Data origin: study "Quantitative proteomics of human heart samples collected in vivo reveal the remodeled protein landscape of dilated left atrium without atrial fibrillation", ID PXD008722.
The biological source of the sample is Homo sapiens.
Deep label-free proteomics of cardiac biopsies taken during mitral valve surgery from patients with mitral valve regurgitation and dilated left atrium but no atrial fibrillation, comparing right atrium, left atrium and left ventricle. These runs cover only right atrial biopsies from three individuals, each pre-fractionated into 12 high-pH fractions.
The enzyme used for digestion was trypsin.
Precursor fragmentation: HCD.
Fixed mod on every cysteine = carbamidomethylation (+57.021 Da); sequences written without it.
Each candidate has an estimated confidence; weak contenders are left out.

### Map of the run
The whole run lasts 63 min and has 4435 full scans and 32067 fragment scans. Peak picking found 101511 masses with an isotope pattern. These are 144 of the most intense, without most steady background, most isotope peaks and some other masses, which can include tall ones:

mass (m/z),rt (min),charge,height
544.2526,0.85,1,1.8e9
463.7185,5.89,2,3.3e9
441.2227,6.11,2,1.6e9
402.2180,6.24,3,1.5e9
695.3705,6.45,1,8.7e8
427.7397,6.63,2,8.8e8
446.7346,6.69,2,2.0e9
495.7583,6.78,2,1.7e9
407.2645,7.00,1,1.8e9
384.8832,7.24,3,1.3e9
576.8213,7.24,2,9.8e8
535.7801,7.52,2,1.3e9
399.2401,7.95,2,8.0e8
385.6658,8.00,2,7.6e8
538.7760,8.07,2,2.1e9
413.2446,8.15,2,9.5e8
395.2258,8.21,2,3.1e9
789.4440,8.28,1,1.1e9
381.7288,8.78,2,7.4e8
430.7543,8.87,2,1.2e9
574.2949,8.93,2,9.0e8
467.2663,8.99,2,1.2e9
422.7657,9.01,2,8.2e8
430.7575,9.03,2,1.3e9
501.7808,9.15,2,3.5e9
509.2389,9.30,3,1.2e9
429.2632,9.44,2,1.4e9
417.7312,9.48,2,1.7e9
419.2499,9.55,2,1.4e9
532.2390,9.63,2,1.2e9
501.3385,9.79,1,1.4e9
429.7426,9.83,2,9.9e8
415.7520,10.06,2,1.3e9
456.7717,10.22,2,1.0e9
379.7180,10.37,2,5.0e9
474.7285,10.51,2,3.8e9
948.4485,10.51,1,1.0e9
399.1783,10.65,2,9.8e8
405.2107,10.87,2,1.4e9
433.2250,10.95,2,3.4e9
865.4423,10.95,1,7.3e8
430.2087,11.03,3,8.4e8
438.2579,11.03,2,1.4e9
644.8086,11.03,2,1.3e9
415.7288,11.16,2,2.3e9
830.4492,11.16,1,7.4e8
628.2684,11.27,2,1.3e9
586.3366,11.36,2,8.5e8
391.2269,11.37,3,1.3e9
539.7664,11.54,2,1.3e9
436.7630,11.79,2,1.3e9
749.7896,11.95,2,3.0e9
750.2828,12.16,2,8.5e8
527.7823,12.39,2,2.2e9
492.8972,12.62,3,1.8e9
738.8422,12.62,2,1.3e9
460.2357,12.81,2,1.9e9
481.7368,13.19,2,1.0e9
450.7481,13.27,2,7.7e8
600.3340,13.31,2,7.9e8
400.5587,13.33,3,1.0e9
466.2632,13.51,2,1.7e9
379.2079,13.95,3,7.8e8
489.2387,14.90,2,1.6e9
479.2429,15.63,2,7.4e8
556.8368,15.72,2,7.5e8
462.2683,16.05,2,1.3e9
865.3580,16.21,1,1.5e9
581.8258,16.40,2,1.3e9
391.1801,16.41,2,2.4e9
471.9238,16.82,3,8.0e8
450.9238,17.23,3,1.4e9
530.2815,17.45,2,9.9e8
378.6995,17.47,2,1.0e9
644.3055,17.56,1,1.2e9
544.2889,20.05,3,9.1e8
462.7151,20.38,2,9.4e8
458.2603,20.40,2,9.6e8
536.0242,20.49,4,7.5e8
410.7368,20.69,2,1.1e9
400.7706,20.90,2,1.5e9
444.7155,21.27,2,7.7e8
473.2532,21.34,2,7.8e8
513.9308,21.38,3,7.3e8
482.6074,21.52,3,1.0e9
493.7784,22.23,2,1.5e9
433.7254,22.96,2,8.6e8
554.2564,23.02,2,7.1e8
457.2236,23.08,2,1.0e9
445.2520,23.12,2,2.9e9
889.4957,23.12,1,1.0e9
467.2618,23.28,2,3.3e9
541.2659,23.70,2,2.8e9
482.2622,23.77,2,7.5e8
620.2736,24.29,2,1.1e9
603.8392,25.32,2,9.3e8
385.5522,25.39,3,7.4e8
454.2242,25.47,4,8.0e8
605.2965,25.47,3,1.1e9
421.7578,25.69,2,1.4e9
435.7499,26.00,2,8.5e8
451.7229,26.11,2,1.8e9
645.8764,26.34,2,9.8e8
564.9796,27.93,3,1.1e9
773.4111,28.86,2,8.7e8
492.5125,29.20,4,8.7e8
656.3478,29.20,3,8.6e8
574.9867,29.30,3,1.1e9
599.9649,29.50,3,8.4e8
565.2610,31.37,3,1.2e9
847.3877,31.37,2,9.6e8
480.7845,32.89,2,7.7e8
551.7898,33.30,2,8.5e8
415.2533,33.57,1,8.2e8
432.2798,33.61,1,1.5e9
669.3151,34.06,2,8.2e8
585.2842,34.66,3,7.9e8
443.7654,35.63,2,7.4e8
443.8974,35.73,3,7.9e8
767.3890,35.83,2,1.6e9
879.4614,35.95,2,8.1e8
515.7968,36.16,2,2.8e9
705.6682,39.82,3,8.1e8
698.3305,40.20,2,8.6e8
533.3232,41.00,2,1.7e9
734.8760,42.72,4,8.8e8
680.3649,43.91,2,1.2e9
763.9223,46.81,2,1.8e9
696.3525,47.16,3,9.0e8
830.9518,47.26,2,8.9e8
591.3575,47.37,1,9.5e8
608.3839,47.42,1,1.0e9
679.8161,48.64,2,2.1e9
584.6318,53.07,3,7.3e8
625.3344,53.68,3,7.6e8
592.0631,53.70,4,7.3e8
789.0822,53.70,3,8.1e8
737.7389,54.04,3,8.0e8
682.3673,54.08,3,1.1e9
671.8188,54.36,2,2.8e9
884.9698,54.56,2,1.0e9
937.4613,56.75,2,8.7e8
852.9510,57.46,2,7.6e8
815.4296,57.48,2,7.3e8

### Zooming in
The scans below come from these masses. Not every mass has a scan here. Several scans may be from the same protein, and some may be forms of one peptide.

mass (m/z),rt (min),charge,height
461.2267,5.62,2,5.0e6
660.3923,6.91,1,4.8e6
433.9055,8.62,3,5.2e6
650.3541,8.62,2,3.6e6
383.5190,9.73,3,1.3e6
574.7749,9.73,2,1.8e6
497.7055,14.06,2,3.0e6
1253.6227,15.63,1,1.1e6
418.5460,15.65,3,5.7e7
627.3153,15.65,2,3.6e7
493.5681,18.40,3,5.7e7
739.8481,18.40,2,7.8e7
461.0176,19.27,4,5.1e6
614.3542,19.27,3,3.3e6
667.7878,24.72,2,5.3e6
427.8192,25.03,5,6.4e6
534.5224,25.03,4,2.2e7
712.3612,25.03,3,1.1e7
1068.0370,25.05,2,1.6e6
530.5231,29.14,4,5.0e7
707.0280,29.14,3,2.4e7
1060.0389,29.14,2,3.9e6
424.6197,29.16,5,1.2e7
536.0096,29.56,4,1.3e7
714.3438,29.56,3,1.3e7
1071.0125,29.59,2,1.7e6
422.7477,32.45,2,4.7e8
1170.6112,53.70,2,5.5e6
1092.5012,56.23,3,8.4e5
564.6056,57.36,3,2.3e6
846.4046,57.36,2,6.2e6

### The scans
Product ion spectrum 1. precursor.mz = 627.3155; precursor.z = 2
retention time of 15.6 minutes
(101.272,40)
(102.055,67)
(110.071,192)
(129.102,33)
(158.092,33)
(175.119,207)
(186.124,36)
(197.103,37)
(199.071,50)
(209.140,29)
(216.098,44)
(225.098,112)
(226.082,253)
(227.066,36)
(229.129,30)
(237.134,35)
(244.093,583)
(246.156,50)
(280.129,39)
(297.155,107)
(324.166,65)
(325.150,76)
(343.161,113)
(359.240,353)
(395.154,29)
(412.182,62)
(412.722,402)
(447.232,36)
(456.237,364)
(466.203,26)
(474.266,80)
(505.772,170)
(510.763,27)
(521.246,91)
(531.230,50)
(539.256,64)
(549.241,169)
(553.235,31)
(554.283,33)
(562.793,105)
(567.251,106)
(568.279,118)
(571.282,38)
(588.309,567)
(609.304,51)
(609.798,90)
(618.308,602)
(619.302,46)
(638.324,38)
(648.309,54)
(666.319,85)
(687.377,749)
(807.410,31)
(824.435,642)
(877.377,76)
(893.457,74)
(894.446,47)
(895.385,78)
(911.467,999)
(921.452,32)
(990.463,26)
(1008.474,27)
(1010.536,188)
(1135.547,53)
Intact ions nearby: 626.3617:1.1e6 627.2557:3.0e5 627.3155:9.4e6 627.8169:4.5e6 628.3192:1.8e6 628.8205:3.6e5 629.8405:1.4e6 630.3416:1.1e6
Plausible peptides:
1. ENVSHVNDLAR: 99%
From: Dystrophin (DMD, P11532)
Labelled peaks:
102.055,a1
110.071,imm H
158.092,y1-17
175.119,y1
197.103,SH-28 internal
209.140,HV-28 internal
216.098,a2
225.098,SH internal
226.082,b2-18
227.066,b2-17
229.129,y2-17
237.134,HV internal
244.093,b2
246.156,y2
324.166,VSH internal
325.150,b3-18
343.161,b3
359.240,y3
412.182,b4-18
412.722,y7(2+)
447.232,y8-18(2+)
456.237,y8(2+)
466.203,HVND internal
474.266,y4
505.772,y9(2+)
539.256,a5
549.241,b5-18
554.283,y10-17(2+)
562.793,y10(2+)
567.251,b5
571.282,y5-17
588.309,y5
618.308,parent-18(2+)
638.324,a6
648.309,b6-18
666.319,b6
687.377,y6
807.410,y7-17
824.435,y7
877.377,b8-18
893.457,y8-18
894.446,y8-17
895.385,b8
911.467,y8
990.463,b9-18
1008.474,b9
1010.536,y9

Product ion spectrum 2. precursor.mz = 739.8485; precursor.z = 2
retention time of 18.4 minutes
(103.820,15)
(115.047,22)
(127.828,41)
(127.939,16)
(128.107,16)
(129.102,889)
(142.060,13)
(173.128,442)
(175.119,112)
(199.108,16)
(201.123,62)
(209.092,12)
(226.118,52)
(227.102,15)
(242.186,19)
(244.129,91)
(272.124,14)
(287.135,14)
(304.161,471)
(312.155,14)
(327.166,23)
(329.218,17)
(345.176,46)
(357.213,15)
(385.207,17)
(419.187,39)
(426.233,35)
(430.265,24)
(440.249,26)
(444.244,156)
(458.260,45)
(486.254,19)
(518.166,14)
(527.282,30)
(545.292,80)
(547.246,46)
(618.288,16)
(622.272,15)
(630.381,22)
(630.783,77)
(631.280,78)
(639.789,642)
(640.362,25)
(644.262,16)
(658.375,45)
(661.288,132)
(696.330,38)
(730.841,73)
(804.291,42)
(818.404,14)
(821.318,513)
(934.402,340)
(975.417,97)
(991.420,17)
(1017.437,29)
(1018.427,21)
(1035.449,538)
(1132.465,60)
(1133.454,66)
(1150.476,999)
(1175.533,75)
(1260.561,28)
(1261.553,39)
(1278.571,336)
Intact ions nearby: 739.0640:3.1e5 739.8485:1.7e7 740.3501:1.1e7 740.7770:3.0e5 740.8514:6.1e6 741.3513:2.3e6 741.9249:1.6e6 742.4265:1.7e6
Plausible peptides:
1. SIKDTICNQDER: 99%
From: Coronin-1C (CORO1C, Q9ULV4)
Labelled peaks:
173.128,a2
175.119,y1
201.123,b2
242.186,IK internal
244.129,KD internal
287.135,y2-17
304.161,y2
327.166,KDT-18 internal
329.218,b3
345.176,KDT internal
357.213,IKD internal
419.187,y3
426.233,b4-18
444.244,b4
458.260,IKDT internal
518.166,CNQD internal
527.282,b5-18
545.292,b5
547.246,y4
630.381,a6
630.783,y10-18(2+)
631.280,y10-17(2+)
639.789,y10(2+)
640.362,b6-18
644.262,y5-17
658.375,b6
661.288,y5
696.330,y11(2+)
730.841,parent-18(2+)
804.291,y6-17
818.404,b7
821.318,y6
934.402,y7
1017.437,y8-18
1018.427,y8-17
1035.449,y8
1132.465,y9-18
1133.454,y9-17
1150.476,y9
1175.533,b10
1260.561,y10-18
1261.553,y10-17
1278.571,y10

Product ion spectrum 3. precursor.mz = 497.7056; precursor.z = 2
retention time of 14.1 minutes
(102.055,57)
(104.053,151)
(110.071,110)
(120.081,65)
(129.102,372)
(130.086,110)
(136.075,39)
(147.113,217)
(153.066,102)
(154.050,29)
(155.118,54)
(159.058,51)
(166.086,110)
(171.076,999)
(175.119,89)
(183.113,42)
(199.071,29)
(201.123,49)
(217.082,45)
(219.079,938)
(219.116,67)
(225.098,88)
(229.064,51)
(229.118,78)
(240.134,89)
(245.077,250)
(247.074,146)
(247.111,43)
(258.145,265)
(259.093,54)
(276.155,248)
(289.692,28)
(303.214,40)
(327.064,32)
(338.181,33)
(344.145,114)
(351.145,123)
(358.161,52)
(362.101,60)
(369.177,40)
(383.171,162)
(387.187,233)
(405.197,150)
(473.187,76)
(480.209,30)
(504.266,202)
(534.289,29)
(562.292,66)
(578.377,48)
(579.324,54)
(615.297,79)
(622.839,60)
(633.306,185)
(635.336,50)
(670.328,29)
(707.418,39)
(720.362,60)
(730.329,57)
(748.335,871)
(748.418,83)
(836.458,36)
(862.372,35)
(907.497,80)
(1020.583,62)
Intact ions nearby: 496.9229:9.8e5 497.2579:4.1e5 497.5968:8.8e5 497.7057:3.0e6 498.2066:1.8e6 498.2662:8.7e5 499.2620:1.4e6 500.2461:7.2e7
Plausible peptides:
1. DMDEVEEK: 99%
From: Molybdopterin synthase catalytic subunit (MOCS2, O96007)
Labelled peaks:
102.055,imm E
104.053,imm M
129.102,y1-18
130.086,y1-17
147.113,y1
201.123,EV-28 internal
217.082,DE-28 internal
219.079,a2
229.064,b2-18
229.118,EV internal
245.077,DE internal
247.074,b2
258.145,y2-18
259.093,EE internal
276.155,y2
344.145,DEV internal
358.161,EVE internal
362.101,b3
387.187,y3-18
405.197,y3
473.187,DEVE internal
504.266,y4
615.297,y5-18
633.306,y5
730.329,y6-18
748.335,y6

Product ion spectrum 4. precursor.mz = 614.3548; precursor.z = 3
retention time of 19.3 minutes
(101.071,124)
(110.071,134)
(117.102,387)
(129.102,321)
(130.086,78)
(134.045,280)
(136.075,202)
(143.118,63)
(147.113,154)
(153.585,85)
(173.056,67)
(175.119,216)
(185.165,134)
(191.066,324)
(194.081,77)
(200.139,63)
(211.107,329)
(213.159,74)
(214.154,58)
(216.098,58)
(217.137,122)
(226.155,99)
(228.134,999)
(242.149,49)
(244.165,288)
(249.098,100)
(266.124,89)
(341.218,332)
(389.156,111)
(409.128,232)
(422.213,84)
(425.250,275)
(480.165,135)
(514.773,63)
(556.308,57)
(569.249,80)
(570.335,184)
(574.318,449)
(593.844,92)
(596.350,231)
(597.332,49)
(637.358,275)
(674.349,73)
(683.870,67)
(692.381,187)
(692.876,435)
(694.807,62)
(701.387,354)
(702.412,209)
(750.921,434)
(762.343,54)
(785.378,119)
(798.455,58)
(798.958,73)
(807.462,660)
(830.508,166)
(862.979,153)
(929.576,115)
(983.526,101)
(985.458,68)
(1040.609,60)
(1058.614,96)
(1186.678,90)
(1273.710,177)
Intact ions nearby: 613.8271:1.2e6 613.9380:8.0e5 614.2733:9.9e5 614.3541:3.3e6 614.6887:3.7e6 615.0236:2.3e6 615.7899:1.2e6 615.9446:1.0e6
Plausible peptides:
1. VQLVQSGAEVKKPGSSVK: 99%
From: Immunoglobulin heavy variable 1-69D (IGHV1-69D, A0A0B4J2H0) (or a close relative)
Labelled peaks:
101.071,imm Q
129.102,y1-18
130.086,y1-17
147.113,y1
185.165,LV-28 internal
200.139,a2
211.107,b2-17
213.159,LV internal
214.154,QL-28 internal
216.098,QS internal
226.155,KP internal
228.134,b2
242.149,QL internal
341.218,b3
556.308,y6-18
574.318,y6
593.844,y12(2+)
637.358,y13(2+)
692.381,y14-18(2+)
692.876,y14-17(2+)
701.387,y14(2+)
702.412,y7
750.921,y15(2+)
798.958,y16-17(2+)
807.462,y16(2+)
830.508,y8
862.979,y17-17(2+)
929.576,y9
1040.609,y10-18
1058.614,y10
1186.678,y12
1273.710,y13

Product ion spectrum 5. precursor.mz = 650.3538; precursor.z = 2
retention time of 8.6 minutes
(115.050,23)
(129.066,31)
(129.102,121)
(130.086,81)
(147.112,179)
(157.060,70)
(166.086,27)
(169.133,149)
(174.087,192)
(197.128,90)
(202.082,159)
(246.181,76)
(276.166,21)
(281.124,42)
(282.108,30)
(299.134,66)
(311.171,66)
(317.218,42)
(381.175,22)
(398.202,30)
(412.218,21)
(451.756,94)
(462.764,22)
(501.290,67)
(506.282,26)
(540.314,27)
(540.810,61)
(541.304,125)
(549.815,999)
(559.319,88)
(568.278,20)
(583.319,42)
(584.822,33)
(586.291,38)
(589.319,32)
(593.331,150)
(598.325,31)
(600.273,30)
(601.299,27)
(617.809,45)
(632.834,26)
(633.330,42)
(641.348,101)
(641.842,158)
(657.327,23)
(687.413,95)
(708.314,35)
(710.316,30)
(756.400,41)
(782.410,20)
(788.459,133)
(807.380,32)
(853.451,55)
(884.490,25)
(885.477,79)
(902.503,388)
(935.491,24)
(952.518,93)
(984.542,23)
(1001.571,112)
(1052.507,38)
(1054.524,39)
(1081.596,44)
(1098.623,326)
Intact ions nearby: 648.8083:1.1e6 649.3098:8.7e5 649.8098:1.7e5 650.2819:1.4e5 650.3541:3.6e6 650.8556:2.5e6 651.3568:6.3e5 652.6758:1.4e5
Plausible peptides:
1. NSPVNTKNQAVK: 99%
From: Actin-related protein 2/3 complex subunit 5-like protein (ARPC5L, Q9BPX5)
Labelled peaks:
129.102,y1-18
130.086,y1-17
147.112,y1
169.133,PV-28 internal
174.087,a2
197.128,PV internal
202.082,b2
246.181,y2
281.124,b3-18
282.108,b3-17
299.134,b3
311.171,PVN internal
317.218,y3
381.175,b4-17
398.202,b4
412.218,PVNT internal
451.756,y8(2+)
501.290,y9(2+)
540.314,PVNTK internal
540.810,y10-18(2+)
541.304,y10-17(2+)
549.815,y10(2+)
559.319,y5
584.822,y11-17(2+)
593.331,y11(2+)
641.348,parent-18(2+)
641.842,parent-17(2+)
687.413,y6
788.459,y7
884.490,y8-18
885.477,y8-17
902.503,y8
984.542,y9-17
1001.571,y9
1054.524,b10
1081.596,y10-17
1098.623,y10

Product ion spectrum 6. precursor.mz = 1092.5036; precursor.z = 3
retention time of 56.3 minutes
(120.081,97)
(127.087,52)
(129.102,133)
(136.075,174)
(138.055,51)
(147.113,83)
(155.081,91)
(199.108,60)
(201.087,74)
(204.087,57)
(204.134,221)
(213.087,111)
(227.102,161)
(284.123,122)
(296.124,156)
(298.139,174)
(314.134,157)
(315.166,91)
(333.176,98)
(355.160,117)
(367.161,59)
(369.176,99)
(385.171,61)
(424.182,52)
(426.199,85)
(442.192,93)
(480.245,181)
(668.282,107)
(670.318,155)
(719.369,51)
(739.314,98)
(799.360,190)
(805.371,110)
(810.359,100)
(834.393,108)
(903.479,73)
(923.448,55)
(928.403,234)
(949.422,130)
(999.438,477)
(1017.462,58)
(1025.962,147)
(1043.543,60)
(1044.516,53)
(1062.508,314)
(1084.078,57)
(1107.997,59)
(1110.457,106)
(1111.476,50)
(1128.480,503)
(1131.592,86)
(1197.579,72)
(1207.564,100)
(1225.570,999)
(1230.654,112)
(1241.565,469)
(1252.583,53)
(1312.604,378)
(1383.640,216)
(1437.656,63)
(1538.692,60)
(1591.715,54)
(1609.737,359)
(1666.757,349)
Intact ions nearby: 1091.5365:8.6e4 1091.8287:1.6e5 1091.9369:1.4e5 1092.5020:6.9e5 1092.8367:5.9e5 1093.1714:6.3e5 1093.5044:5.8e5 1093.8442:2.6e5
Plausible peptides:
1. KSDLFQDDLYPDTAGPEAALEAEEW[+3.9949]FEGK: 90%
From: Coronin-1C (CORO1C, Q9ULV4)
Labelled peaks:
120.081,imm F
127.087,GP-28 internal
129.102,y1-18
136.075,imm Y
147.113,y1
155.081,GP internal
199.108,b2-17
201.087,EA internal
204.134,y2
213.087,PD internal
227.102,PE internal
284.123,GPE internal
298.139,PEA internal
314.134,b3-17
315.166,y3-18
333.176,y3
355.160,AGPE internal
369.176,PEAA internal
385.171,PDTA internal
442.192,PDTAG internal
480.245,y4
670.318,y5
719.369,b6
799.360,y6
805.371,b14(2+)
834.393,b7
928.403,y7
949.422,b8
999.438,y8
1025.962,y19(2+)
1062.508,b9
1128.480,y9
1197.579,a10
1207.564,b10-18
1225.570,b10
1241.565,y10
1312.604,y11
1383.640,y12
1437.656,b12
1538.692,b13
1591.715,b14-18
1609.737,b14
1666.757,b15

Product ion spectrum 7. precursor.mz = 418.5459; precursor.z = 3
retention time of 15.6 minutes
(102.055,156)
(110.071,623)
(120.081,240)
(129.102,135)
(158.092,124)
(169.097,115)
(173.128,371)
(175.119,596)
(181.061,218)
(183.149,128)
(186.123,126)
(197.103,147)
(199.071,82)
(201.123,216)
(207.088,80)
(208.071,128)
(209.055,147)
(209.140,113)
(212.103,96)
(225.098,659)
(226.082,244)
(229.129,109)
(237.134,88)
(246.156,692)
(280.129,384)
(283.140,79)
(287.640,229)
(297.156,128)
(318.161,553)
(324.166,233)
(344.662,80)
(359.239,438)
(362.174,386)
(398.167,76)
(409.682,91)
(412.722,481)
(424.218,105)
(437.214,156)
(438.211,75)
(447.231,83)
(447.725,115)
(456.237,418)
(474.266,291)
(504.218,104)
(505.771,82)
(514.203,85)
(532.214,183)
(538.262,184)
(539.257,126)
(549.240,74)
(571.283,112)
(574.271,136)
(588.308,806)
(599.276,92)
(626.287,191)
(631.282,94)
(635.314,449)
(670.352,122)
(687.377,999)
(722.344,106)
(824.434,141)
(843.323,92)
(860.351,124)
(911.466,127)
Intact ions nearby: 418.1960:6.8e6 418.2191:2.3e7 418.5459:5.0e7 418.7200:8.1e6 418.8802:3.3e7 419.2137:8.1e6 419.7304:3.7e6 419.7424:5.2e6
Same neutral mass as scan 1, at another charge and at about the same time. The peaks in common include scan 1's y4, y5, y6, y7, y7(2+), y8, y8(2+) and y9(2+).
Plausible peptides:
1. ENVSHVNDLAR: 99%
From: Dystrophin (DMD, P11532)
Labelled peaks:
102.055,a1
110.071,imm H
158.092,y1-17
175.119,y1
197.103,SH-28 internal
207.088,SH-18 internal
209.140,HV-28 internal
225.098,SH internal
226.082,b2-18
229.129,y2-17
237.134,HV internal
246.156,y2
324.166,VSH internal
359.239,y3
412.722,y7(2+)
438.211,NVSH internal
447.231,y8-18(2+)
447.725,y8-17(2+)
456.237,y8(2+)
474.266,y4
505.771,y9(2+)
549.240,b5-18
571.283,y5-17
588.308,y5
670.352,y6-17
687.377,y6
824.434,y7
911.466,y8

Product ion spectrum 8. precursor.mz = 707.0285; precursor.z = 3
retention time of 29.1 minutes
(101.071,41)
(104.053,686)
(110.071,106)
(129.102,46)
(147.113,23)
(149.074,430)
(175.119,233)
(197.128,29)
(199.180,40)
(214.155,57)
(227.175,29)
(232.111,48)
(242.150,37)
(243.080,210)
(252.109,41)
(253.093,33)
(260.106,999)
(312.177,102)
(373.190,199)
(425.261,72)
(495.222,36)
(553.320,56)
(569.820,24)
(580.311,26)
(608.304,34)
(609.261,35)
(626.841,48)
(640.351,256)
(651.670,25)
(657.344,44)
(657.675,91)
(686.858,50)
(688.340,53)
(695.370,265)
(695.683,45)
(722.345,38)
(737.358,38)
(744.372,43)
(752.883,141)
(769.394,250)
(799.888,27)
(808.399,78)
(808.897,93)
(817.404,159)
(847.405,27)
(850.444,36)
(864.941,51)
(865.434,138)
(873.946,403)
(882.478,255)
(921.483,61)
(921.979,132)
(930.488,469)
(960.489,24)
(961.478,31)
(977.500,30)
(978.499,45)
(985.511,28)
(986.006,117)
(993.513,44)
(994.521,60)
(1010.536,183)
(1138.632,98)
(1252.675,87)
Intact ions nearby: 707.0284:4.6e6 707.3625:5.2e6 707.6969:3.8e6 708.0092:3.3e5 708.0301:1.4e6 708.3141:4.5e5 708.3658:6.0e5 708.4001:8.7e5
Plausible peptides:
1. MQILEDHNKQLESQLHR: 99%
From: Dystrophin (DMD, P11532) (or a close relative)
Labelled peaks:
101.071,imm Q
104.053,imm M
110.071,imm H
175.119,y1
199.180,IL-28 internal
214.155,QI-28 internal
227.175,IL internal
232.111,a2
242.150,QI internal
243.080,b2-17
252.109,HN internal
253.093,DH internal
260.106,b2
312.177,y2
373.190,b3
425.261,y3
495.222,LEDH internal
553.320,y4
569.820,y9(2+)
626.841,y10(2+)
640.351,y5
686.858,y11-17(2+)
695.370,y11(2+)
744.372,y12-17(2+)
752.883,y12(2+)
769.394,y6
808.399,y13-18(2+)
808.897,y13-17(2+)
817.404,y13(2+)
864.941,y14-18(2+)
865.434,y14-17(2+)
873.946,y14(2+)
882.478,y7
921.483,y15-18(2+)
921.979,y15-17(2+)
930.488,y15(2+)
985.511,y16-18(2+)
986.006,y16-17(2+)
993.513,y8-17
994.521,y16(2+)
1010.536,y8
1138.632,y9
1252.675,y10

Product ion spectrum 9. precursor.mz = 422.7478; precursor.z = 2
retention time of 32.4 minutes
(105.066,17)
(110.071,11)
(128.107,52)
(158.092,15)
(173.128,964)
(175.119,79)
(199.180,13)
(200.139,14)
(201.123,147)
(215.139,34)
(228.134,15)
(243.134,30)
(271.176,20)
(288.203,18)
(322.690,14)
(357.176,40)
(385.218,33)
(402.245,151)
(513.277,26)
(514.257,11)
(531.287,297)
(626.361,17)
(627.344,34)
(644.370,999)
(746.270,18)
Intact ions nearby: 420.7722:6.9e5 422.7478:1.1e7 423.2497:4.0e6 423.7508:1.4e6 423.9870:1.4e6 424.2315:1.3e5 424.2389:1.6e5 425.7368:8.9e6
Plausible peptides:
1. SILENLR: 90%
From: Fibrinogen beta chain (FGB, P02675)
Labelled peaks:
158.092,y1-17
173.128,a2
175.119,y1
200.139,NL-28 internal
201.123,b2
215.139,LE-28 internal
228.134,NL internal
243.134,LE internal
271.176,y2-17
288.203,y2
322.690,y5(2+)
357.176,LEN internal
385.218,y3-17
402.245,y3
513.277,y4-18
514.257,y4-17
531.287,y4
626.361,y5-18
627.344,y5-17
644.370,y5

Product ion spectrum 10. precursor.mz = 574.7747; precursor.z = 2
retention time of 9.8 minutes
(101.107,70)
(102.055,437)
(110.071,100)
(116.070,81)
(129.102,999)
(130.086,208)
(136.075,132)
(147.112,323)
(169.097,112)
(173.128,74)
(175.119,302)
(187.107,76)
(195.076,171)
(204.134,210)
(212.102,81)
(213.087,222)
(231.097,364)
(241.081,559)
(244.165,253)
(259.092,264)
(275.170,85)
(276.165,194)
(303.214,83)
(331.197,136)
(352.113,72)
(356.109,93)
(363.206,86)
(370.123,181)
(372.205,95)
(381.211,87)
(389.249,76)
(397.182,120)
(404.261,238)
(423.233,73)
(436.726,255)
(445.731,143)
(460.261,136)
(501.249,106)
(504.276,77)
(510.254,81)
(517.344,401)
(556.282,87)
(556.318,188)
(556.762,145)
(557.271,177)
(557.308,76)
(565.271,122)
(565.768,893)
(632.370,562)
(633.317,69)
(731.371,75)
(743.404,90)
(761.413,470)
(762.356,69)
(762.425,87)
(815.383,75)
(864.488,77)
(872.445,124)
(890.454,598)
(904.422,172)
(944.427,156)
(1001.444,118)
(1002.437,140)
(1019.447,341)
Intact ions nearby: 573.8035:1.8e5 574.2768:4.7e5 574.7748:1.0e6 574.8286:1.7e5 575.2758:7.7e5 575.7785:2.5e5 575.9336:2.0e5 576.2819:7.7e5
Plausible peptides:
1. EEEEN[+0.9840]LTRK: 99%
From: Cx9C motif-containing protein 4 (CMC4, P56277)
Labelled peaks:
101.107,imm K
102.055,a1
129.102,y1-18
130.086,y1-17
147.112,y1
231.097,a2
241.081,b2-18
259.092,b2
303.214,y2
370.123,b3-18
372.205,y6-18(2+)
381.211,y6(2+)
404.261,y3
436.726,y7-18(2+)
445.731,y7(2+)
501.249,y8-18(2+)
510.254,y8(2+)
517.344,y4
565.768,parent-18(2+)
632.370,y5
743.404,y6-18
761.413,y6
872.445,y7-18
890.454,y7
1002.437,b8

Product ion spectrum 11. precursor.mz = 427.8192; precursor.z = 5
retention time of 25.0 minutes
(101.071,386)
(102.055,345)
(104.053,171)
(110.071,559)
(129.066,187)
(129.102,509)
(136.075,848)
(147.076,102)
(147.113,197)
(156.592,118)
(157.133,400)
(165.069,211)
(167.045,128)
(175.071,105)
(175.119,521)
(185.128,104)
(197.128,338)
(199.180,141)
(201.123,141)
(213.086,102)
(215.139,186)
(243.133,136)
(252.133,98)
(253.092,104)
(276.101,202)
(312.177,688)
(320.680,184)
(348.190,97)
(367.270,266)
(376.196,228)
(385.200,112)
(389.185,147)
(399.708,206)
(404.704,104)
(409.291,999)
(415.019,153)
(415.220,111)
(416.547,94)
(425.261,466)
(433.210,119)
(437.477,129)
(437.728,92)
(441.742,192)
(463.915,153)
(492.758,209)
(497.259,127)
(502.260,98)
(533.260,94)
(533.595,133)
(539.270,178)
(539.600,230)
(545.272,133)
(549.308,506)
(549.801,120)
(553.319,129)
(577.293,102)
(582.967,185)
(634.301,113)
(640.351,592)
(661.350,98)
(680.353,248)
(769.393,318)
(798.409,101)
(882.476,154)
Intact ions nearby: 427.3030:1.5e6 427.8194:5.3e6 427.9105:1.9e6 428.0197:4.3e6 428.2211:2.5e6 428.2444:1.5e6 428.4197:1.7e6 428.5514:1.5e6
Compared with scan 8, this peptide measures about 16.00 Da heavier. Shared peaks include scan 8's y1, y2, y3, y4, y5, y6 and y7. Moved by the same mass: scan 8's b2 to 276.101, b3 to 389.185.
Plausible peptides:
1. M[+15.9949]QILEDHNKQLESQLHR: 99%
From: Dystrophin (DMD, P11532) (or a close relative)
Labelled peaks:
101.071,imm Q
102.055,imm E
104.053,imm M
110.071,imm H
156.592,y2(2+)
175.119,y1
276.101,b2
312.177,y2
320.680,y5(2+)
376.196,y6-18(2+)
385.200,y6(2+)
389.185,b3
415.019,parent-64(5+)
415.220,parent-64(5+) 13C
425.261,y3
441.742,y7(2+)
463.915,y11(3+)
497.259,y8-17(2+)
545.272,y13(3+)
553.319,y4
582.967,y14(3+)
640.351,y5
769.393,y6
882.476,y7

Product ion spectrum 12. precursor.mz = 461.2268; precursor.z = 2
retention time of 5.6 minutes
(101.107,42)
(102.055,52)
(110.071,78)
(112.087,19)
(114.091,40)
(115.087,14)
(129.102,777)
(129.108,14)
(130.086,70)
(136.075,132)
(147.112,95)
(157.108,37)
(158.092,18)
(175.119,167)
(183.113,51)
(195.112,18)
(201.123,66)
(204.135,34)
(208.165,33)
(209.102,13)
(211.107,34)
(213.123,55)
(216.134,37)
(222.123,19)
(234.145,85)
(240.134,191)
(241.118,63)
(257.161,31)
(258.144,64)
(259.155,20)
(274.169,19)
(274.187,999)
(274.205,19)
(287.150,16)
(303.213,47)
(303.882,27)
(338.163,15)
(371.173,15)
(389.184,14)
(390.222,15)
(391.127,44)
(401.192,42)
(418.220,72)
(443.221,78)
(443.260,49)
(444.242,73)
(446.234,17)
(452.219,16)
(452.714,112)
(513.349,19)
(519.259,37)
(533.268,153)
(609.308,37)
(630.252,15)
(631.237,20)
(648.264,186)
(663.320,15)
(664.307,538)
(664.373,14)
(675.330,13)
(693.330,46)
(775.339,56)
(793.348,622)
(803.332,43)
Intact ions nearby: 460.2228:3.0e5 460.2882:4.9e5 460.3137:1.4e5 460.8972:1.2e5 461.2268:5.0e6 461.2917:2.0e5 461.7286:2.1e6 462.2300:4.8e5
Plausible peptides:
1. KEMSGDVR: 99%
From: Annexin A6 (ANXA6, P08133)
Labelled peaks:
101.107,a1
102.055,imm E
112.087,imm R-17
157.108,y1-18
158.092,y1-17
175.119,y1
240.134,b2-18
241.118,b2-17
257.161,y2-17
258.144,b2
274.187,y2
371.173,b3-18
389.184,b3
391.127,MSGD internal
446.234,y4
452.219,parent-18(2+)
452.714,parent-17(2+)
533.268,y5
630.252,b6-18
631.237,b6-17
648.264,b6
664.307,y6
775.339,y7-18
793.348,y7

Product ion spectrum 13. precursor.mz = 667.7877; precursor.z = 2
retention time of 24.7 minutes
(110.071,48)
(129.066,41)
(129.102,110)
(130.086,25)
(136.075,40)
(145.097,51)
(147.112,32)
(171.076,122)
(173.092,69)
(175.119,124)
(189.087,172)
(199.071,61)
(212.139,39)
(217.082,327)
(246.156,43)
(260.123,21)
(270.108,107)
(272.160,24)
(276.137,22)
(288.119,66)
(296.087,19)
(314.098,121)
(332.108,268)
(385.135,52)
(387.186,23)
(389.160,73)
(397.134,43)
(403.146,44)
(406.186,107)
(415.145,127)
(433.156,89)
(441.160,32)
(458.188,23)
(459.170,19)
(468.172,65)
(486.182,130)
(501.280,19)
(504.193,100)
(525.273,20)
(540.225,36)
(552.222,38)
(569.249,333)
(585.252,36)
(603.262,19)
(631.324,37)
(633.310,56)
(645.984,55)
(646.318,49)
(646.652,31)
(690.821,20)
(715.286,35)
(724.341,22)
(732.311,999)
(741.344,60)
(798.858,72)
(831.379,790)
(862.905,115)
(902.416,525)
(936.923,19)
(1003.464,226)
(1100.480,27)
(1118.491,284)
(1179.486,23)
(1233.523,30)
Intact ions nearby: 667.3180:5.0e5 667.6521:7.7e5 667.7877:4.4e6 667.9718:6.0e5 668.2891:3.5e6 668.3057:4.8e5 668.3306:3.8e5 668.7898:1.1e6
Plausible peptides:
1. SEDTAVYYCAR: 99%
From: Immunoglobulin heavy variable 1-69D (IGHV1-69D, A0A0B4J2H0) (or a close relative)
Labelled peaks:
136.075,imm Y
145.097,TA-28 internal
173.092,TA internal
175.119,y1
189.087,a2
199.071,b2-18
217.082,b2
246.156,y2
270.108,DTA-18 internal
272.160,TAV internal
288.119,DTA internal
314.098,b3-18
332.108,b3
387.186,DTAV internal
389.160,y3-17
406.186,y3
415.145,b4-18
433.156,b4
486.182,b5-18
504.193,b5
552.222,y4-17
569.249,y4
585.252,b6-18
603.262,b6
715.286,y5-17
732.311,y5
831.379,y6
902.416,y7
1003.464,y8
1100.480,y9-18
1118.491,y9

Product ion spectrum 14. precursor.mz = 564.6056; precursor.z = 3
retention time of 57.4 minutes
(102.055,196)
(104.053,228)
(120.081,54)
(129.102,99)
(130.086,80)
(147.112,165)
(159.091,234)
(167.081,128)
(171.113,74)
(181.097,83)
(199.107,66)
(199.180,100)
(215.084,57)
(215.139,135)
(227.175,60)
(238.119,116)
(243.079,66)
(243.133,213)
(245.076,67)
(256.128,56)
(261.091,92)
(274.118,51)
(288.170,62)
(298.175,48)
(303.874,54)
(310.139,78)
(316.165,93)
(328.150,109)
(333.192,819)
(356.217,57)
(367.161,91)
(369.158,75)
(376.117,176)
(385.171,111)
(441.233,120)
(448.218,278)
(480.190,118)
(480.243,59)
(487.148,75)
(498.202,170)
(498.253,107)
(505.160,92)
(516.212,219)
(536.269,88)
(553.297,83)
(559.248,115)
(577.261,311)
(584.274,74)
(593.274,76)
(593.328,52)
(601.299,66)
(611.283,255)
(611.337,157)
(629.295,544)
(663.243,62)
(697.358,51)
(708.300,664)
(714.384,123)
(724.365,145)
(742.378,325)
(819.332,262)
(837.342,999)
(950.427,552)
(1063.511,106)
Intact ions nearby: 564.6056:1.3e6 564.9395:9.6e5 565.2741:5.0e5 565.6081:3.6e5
Plausible peptides:
1. MGPTELLIEMEDWK: 99%
From: Fibrinogen beta chain (FGB, P02675)
Labelled peaks:
102.055,imm E
104.053,imm M
129.102,y1-18
130.086,y1-17
147.112,y1
159.091,imm W
171.113,PT-28 internal
181.097,PT-18 internal
199.107,PT internal
199.180,LL-28 internal
215.139,EL-28 internal
227.175,LL internal
238.119,GPT-18 internal
243.079,EM-18 internal
243.133,EL internal
245.076,ED internal
256.128,GPT internal
261.091,EM internal
310.139,PTE-18 internal
316.165,y2-17
328.150,PTE internal
333.192,y2
356.217,ELL internal
369.158,b4-18
376.117,MED internal
385.171,GPTE internal
441.233,PTEL internal
448.218,y3
498.202,b5-18
505.160,EMED internal
516.212,b5
559.248,y4-18
577.261,y4
601.299,a6
611.283,b6-18
629.295,b6
708.300,y5
714.384,a7
724.365,b7-18
742.378,b7
819.332,y6-18
837.342,y6
950.427,y7
1063.511,y8

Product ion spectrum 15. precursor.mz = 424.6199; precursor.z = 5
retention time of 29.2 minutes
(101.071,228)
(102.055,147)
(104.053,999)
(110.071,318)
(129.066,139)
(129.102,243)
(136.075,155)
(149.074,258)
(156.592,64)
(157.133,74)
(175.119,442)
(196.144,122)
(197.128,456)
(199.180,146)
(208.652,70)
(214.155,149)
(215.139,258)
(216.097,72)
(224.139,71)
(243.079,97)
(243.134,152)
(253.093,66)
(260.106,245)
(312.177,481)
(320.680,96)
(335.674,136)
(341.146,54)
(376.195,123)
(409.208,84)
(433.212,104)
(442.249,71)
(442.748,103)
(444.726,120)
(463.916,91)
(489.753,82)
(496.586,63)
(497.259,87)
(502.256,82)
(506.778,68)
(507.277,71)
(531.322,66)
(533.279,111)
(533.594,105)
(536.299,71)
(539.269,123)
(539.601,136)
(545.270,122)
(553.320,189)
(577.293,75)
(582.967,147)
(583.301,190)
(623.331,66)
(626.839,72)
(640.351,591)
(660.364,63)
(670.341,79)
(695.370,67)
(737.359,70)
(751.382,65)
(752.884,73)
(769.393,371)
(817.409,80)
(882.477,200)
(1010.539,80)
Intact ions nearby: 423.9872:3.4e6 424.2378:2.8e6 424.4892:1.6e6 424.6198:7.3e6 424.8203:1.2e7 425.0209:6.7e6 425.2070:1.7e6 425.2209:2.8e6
Same neutral mass as scan 8, in a different charge state and at about the same time. Recurring here: that scan's y5, y6, y7, y8, y10(2+), y11(2+), y12(2+) and y13(2+).
Plausible peptides:
1. MQILEDHNKQLESQLHR: 99%
From: Dystrophin (DMD, P11532) (or a close relative)
Labelled peaks:
101.071,imm Q
102.055,imm E
104.053,imm M
110.071,imm H
156.592,y2(2+)
175.119,y1
215.139,LE-28 internal
216.097,SQ internal
243.079,b2-17
243.134,LE internal
253.093,DH internal
260.106,b2
312.177,y2
320.680,y5(2+)
376.195,y6-18(2+)
463.916,y11(3+)
497.259,y8-17(2+)
502.256,y12(3+)
536.299,y4-17
545.270,y13(3+)
553.320,y4
582.967,y14(3+)
583.301,y14(3+) 13C
623.331,y5-17
626.839,y10(2+)
640.351,y5
695.370,y11(2+)
751.382,y6-18
752.884,y12(2+)
769.393,y6
817.409,y13(2+)
882.477,y7
1010.539,y8

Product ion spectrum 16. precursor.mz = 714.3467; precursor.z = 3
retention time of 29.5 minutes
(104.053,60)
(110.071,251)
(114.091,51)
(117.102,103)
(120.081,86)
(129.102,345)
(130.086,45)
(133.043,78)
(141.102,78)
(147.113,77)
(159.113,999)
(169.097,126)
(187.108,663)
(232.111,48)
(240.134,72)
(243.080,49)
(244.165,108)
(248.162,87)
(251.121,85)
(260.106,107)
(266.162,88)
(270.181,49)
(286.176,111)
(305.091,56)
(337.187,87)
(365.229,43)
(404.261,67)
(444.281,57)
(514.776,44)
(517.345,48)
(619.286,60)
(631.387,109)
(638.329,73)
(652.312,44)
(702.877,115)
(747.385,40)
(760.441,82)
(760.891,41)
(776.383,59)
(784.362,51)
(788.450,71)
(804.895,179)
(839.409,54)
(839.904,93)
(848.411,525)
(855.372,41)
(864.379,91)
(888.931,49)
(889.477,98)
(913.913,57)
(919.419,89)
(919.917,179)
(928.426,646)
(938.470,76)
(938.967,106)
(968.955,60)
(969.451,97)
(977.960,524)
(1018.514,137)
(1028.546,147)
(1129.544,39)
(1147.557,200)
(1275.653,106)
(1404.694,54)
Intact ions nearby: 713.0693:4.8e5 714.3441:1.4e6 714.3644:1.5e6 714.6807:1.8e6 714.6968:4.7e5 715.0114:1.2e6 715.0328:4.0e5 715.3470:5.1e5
Compared with scan 10, the neutral mass is about 992.48 Da heavier. Shared peaks include that scan's y1, y3 and y4.
Plausible peptides:
1. SVVCSGFEKEEEENLTRK: 99%
From: Cx9C motif-containing protein 4 (CMC4, P56277)
Labelled peaks:
120.081,imm F
129.102,y1-18
130.086,y1-17
133.043,imm C(cam)
147.113,y1
159.113,a2
169.097,b2-18
187.108,b2
232.111,VC-28 internal
260.106,VC internal
286.176,b3
305.091,CSG internal
404.261,y3
517.345,y4
619.286,y15(3+)
631.387,y5
638.329,y10(2+)
652.312,y16(3+)
776.383,y12(2+)
804.895,y13(2+)
839.409,y14-18(2+)
839.904,y14-17(2+)
848.411,y14(2+)
889.477,y7
919.419,y15-18(2+)
919.917,y15-18(2+) 13C
928.426,y15(2+)
968.955,y16-18(2+)
969.451,y16-17(2+)
977.960,y16(2+)
1018.514,y8
1129.544,y9-18
1147.557,y9
1275.653,y10
1404.694,y11

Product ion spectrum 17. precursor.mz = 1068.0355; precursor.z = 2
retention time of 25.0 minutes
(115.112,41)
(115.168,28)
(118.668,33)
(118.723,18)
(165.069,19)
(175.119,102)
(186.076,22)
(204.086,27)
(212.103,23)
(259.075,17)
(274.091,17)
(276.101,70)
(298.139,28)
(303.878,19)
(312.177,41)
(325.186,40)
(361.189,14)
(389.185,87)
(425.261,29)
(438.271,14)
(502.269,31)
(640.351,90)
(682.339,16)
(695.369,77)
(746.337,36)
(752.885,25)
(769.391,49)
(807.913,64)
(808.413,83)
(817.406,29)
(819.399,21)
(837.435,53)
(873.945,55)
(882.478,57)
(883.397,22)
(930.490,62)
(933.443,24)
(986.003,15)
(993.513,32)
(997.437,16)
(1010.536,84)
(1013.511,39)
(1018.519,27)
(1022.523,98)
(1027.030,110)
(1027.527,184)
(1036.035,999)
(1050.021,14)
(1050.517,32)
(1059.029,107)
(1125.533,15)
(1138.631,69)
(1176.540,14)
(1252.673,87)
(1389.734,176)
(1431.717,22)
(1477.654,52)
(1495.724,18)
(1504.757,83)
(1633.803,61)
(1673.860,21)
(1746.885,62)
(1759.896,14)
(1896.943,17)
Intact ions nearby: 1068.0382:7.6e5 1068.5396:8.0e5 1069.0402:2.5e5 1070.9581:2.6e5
The same neutral mass as scan 11, at another charge and at about the same time. Recurring here: that scan's b2, b3, y1, y2, y3, y5, y6 and y7.
Plausible peptides:
1. M[+15.9949]QILEDHNKQLESQLHR: 99%
From: Dystrophin (DMD, P11532) (or a close relative)
Labelled peaks:
175.119,y1
212.103,b2-64
259.075,b2-17
276.101,b2
312.177,y2
325.186,b3-64
361.189,a3
389.185,b3
425.261,y3
438.271,b4-64
502.269,b4
640.351,y5
682.339,b6-64
695.369,y11(2+)
746.337,b6
752.885,y12(2+)
769.391,y6
817.406,y13(2+)
819.399,b7-64
873.945,y14(2+)
882.478,y7
883.397,b7
930.490,y15(2+)
933.443,b8-64
986.003,y16-17(2+)
993.513,y8-17
997.437,b8
1010.536,y8
1036.035,parent-64(2+)
1059.029,parent-18(2+)
1125.533,b9
1138.631,y9
1252.673,y10
1389.734,y11
1431.717,b12-64
1495.724,b12
1504.757,y12
1633.803,y13
1746.885,y14
1759.896,b15-64
1896.943,b16-64

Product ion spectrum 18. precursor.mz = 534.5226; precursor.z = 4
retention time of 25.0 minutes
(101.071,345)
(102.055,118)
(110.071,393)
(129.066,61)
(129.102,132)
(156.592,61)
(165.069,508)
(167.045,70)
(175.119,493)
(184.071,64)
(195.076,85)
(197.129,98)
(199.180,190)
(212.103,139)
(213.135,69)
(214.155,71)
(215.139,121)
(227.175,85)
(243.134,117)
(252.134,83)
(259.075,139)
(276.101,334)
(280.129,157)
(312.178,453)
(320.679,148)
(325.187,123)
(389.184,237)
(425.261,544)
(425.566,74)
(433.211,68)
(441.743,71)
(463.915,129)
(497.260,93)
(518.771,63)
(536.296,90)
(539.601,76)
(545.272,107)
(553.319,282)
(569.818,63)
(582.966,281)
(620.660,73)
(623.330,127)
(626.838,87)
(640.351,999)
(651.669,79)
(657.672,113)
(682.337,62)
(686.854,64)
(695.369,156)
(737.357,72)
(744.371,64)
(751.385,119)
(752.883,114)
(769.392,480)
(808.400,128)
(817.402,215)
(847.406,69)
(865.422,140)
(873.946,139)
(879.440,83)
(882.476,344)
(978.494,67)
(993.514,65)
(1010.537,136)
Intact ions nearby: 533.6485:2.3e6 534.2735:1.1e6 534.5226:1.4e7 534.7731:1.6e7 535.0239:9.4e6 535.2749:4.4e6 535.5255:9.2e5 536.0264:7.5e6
Same neutral mass as scan 11, in a different charge state and at about the same time. Shared peaks include scan 11's y5, y5(2+), y6, y7, y7(2+), y11(3+), y13(3+) and y14(3+).
Plausible peptides:
1. M[+15.9949]QILEDHNKQLESQLHR: 99%
From: Dystrophin (DMD, P11532) (or a close relative)
Labelled peaks:
101.071,imm Q
102.055,imm E
110.071,imm H
156.592,y2(2+)
175.119,y1
199.180,IL-28 internal
212.103,b2-64
213.135,y3(2+)
215.139,LE-28 internal
227.175,IL internal
243.134,LE internal
259.075,b2-17
276.101,b2
312.178,y2
320.679,y5(2+)
325.187,b3-64
389.184,b3
425.261,y3
441.743,y7(2+)
463.915,y11(3+)
497.260,y8-17(2+)
536.296,y4-17
545.272,y13(3+)
553.319,y4
569.818,y9(2+)
582.966,y14(3+)
620.660,y15(3+)
623.330,y5-17
626.838,y10(2+)
640.351,y5
682.337,b6-64
686.854,y11-17(2+)
695.369,y11(2+)
744.371,y12-17(2+)
751.385,y6-18
752.883,y12(2+)
769.392,y6
808.400,y13-18(2+)
817.402,y13(2+)
873.946,y14(2+)
882.476,y7
993.514,y8-17
1010.537,y8

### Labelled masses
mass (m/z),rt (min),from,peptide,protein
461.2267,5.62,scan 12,KEMSGDVR,ANXA6
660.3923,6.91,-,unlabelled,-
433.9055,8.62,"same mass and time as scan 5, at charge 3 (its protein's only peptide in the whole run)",NSPVNTKNQAVK,ARPC5L (rests on one peptide)
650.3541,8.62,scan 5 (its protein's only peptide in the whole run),NSPVNTKNQAVK,ARPC5L (rests on one peptide)
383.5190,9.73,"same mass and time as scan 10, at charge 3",EEEEN[+0.9840]LTRK,CMC4
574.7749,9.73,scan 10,EEEEN[+0.9840]LTRK,CMC4
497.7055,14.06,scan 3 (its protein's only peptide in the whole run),DMDEVEEK,MOCS2 (rests on one peptide)
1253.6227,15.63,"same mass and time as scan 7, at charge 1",ENVSHVNDLAR,DMD
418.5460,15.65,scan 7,ENVSHVNDLAR,DMD
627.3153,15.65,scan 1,ENVSHVNDLAR,DMD
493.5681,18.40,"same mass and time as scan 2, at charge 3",SIKDTICNQDER,CORO1C
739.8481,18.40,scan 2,SIKDTICNQDER,CORO1C
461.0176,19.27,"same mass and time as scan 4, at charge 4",VQLVQSGAEVKKPGSSVK,IGHV1-69D (or a close relative)
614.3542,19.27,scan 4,VQLVQSGAEVKKPGSSVK,IGHV1-69D (or a close relative)
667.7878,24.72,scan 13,SEDTAVYYCAR,IGHV1-69D (or a close relative)
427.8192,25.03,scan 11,M[+15.9949]QILEDHNKQLESQLHR,DMD (or a close relative)
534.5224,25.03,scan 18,M[+15.9949]QILEDHNKQLESQLHR,DMD (or a close relative)
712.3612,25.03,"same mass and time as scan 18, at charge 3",M[+15.9949]QILEDHNKQLESQLHR,DMD (or a close relative)
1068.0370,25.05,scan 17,M[+15.9949]QILEDHNKQLESQLHR,DMD (or a close relative)
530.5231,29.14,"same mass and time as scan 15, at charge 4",MQILEDHNKQLESQLHR,DMD (or a close relative)
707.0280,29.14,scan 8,MQILEDHNKQLESQLHR,DMD (or a close relative)
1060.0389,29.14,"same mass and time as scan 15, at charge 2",MQILEDHNKQLESQLHR,DMD (or a close relative)
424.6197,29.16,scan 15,MQILEDHNKQLESQLHR,DMD (or a close relative)
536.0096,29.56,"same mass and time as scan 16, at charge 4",SVVCSGFEKEEEENLTRK,CMC4
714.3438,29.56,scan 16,SVVCSGFEKEEEENLTRK,CMC4
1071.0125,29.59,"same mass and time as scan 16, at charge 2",SVVCSGFEKEEEENLTRK,CMC4
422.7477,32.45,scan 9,SILENLR,FGB
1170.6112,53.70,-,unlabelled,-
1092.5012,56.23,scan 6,KSDLFQDDLYPDTAGPEAALEAEEW[+3.9949]FEGK,CORO1C
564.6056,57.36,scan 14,MGPTELLIEMEDWK,FGB
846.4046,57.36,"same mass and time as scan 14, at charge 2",MGPTELLIEMEDWK,FGB

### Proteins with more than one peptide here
- Scans 1, 7, 8, 11, 15, 17 and 18: 2 peptides of Dystrophin (DMD, P11532). These scans cover residues 2990-3000 and 3576-3592 of its 3685 residues. 1 of the peptides could also come from a close relative.
- Scans 2 and 6: 2 peptides of Coronin-1C (CORO1C, Q9ULV4). These scans cover residues 353-381 and 450-461 of its 474 residues.
- Scans 4 and 13: 2 peptides of Immunoglobulin heavy variable 1-69D (IGHV1-69D, A0A0B4J2H0). These scans cover residues 21-38 and 107-117 of its 117 residues. Each could also come from a close relative.
- Scans 9 and 14: 2 peptides of Fibrinogen beta chain (FGB, P02675). These scans cover residues 200-206 and 335-348 of its 491 residues.
- Scans 10 and 16: 2 peptides of Cx9C motif-containing protein 4 (CMC4, P56277). These scans cover residues 47-64 of its 68 residues.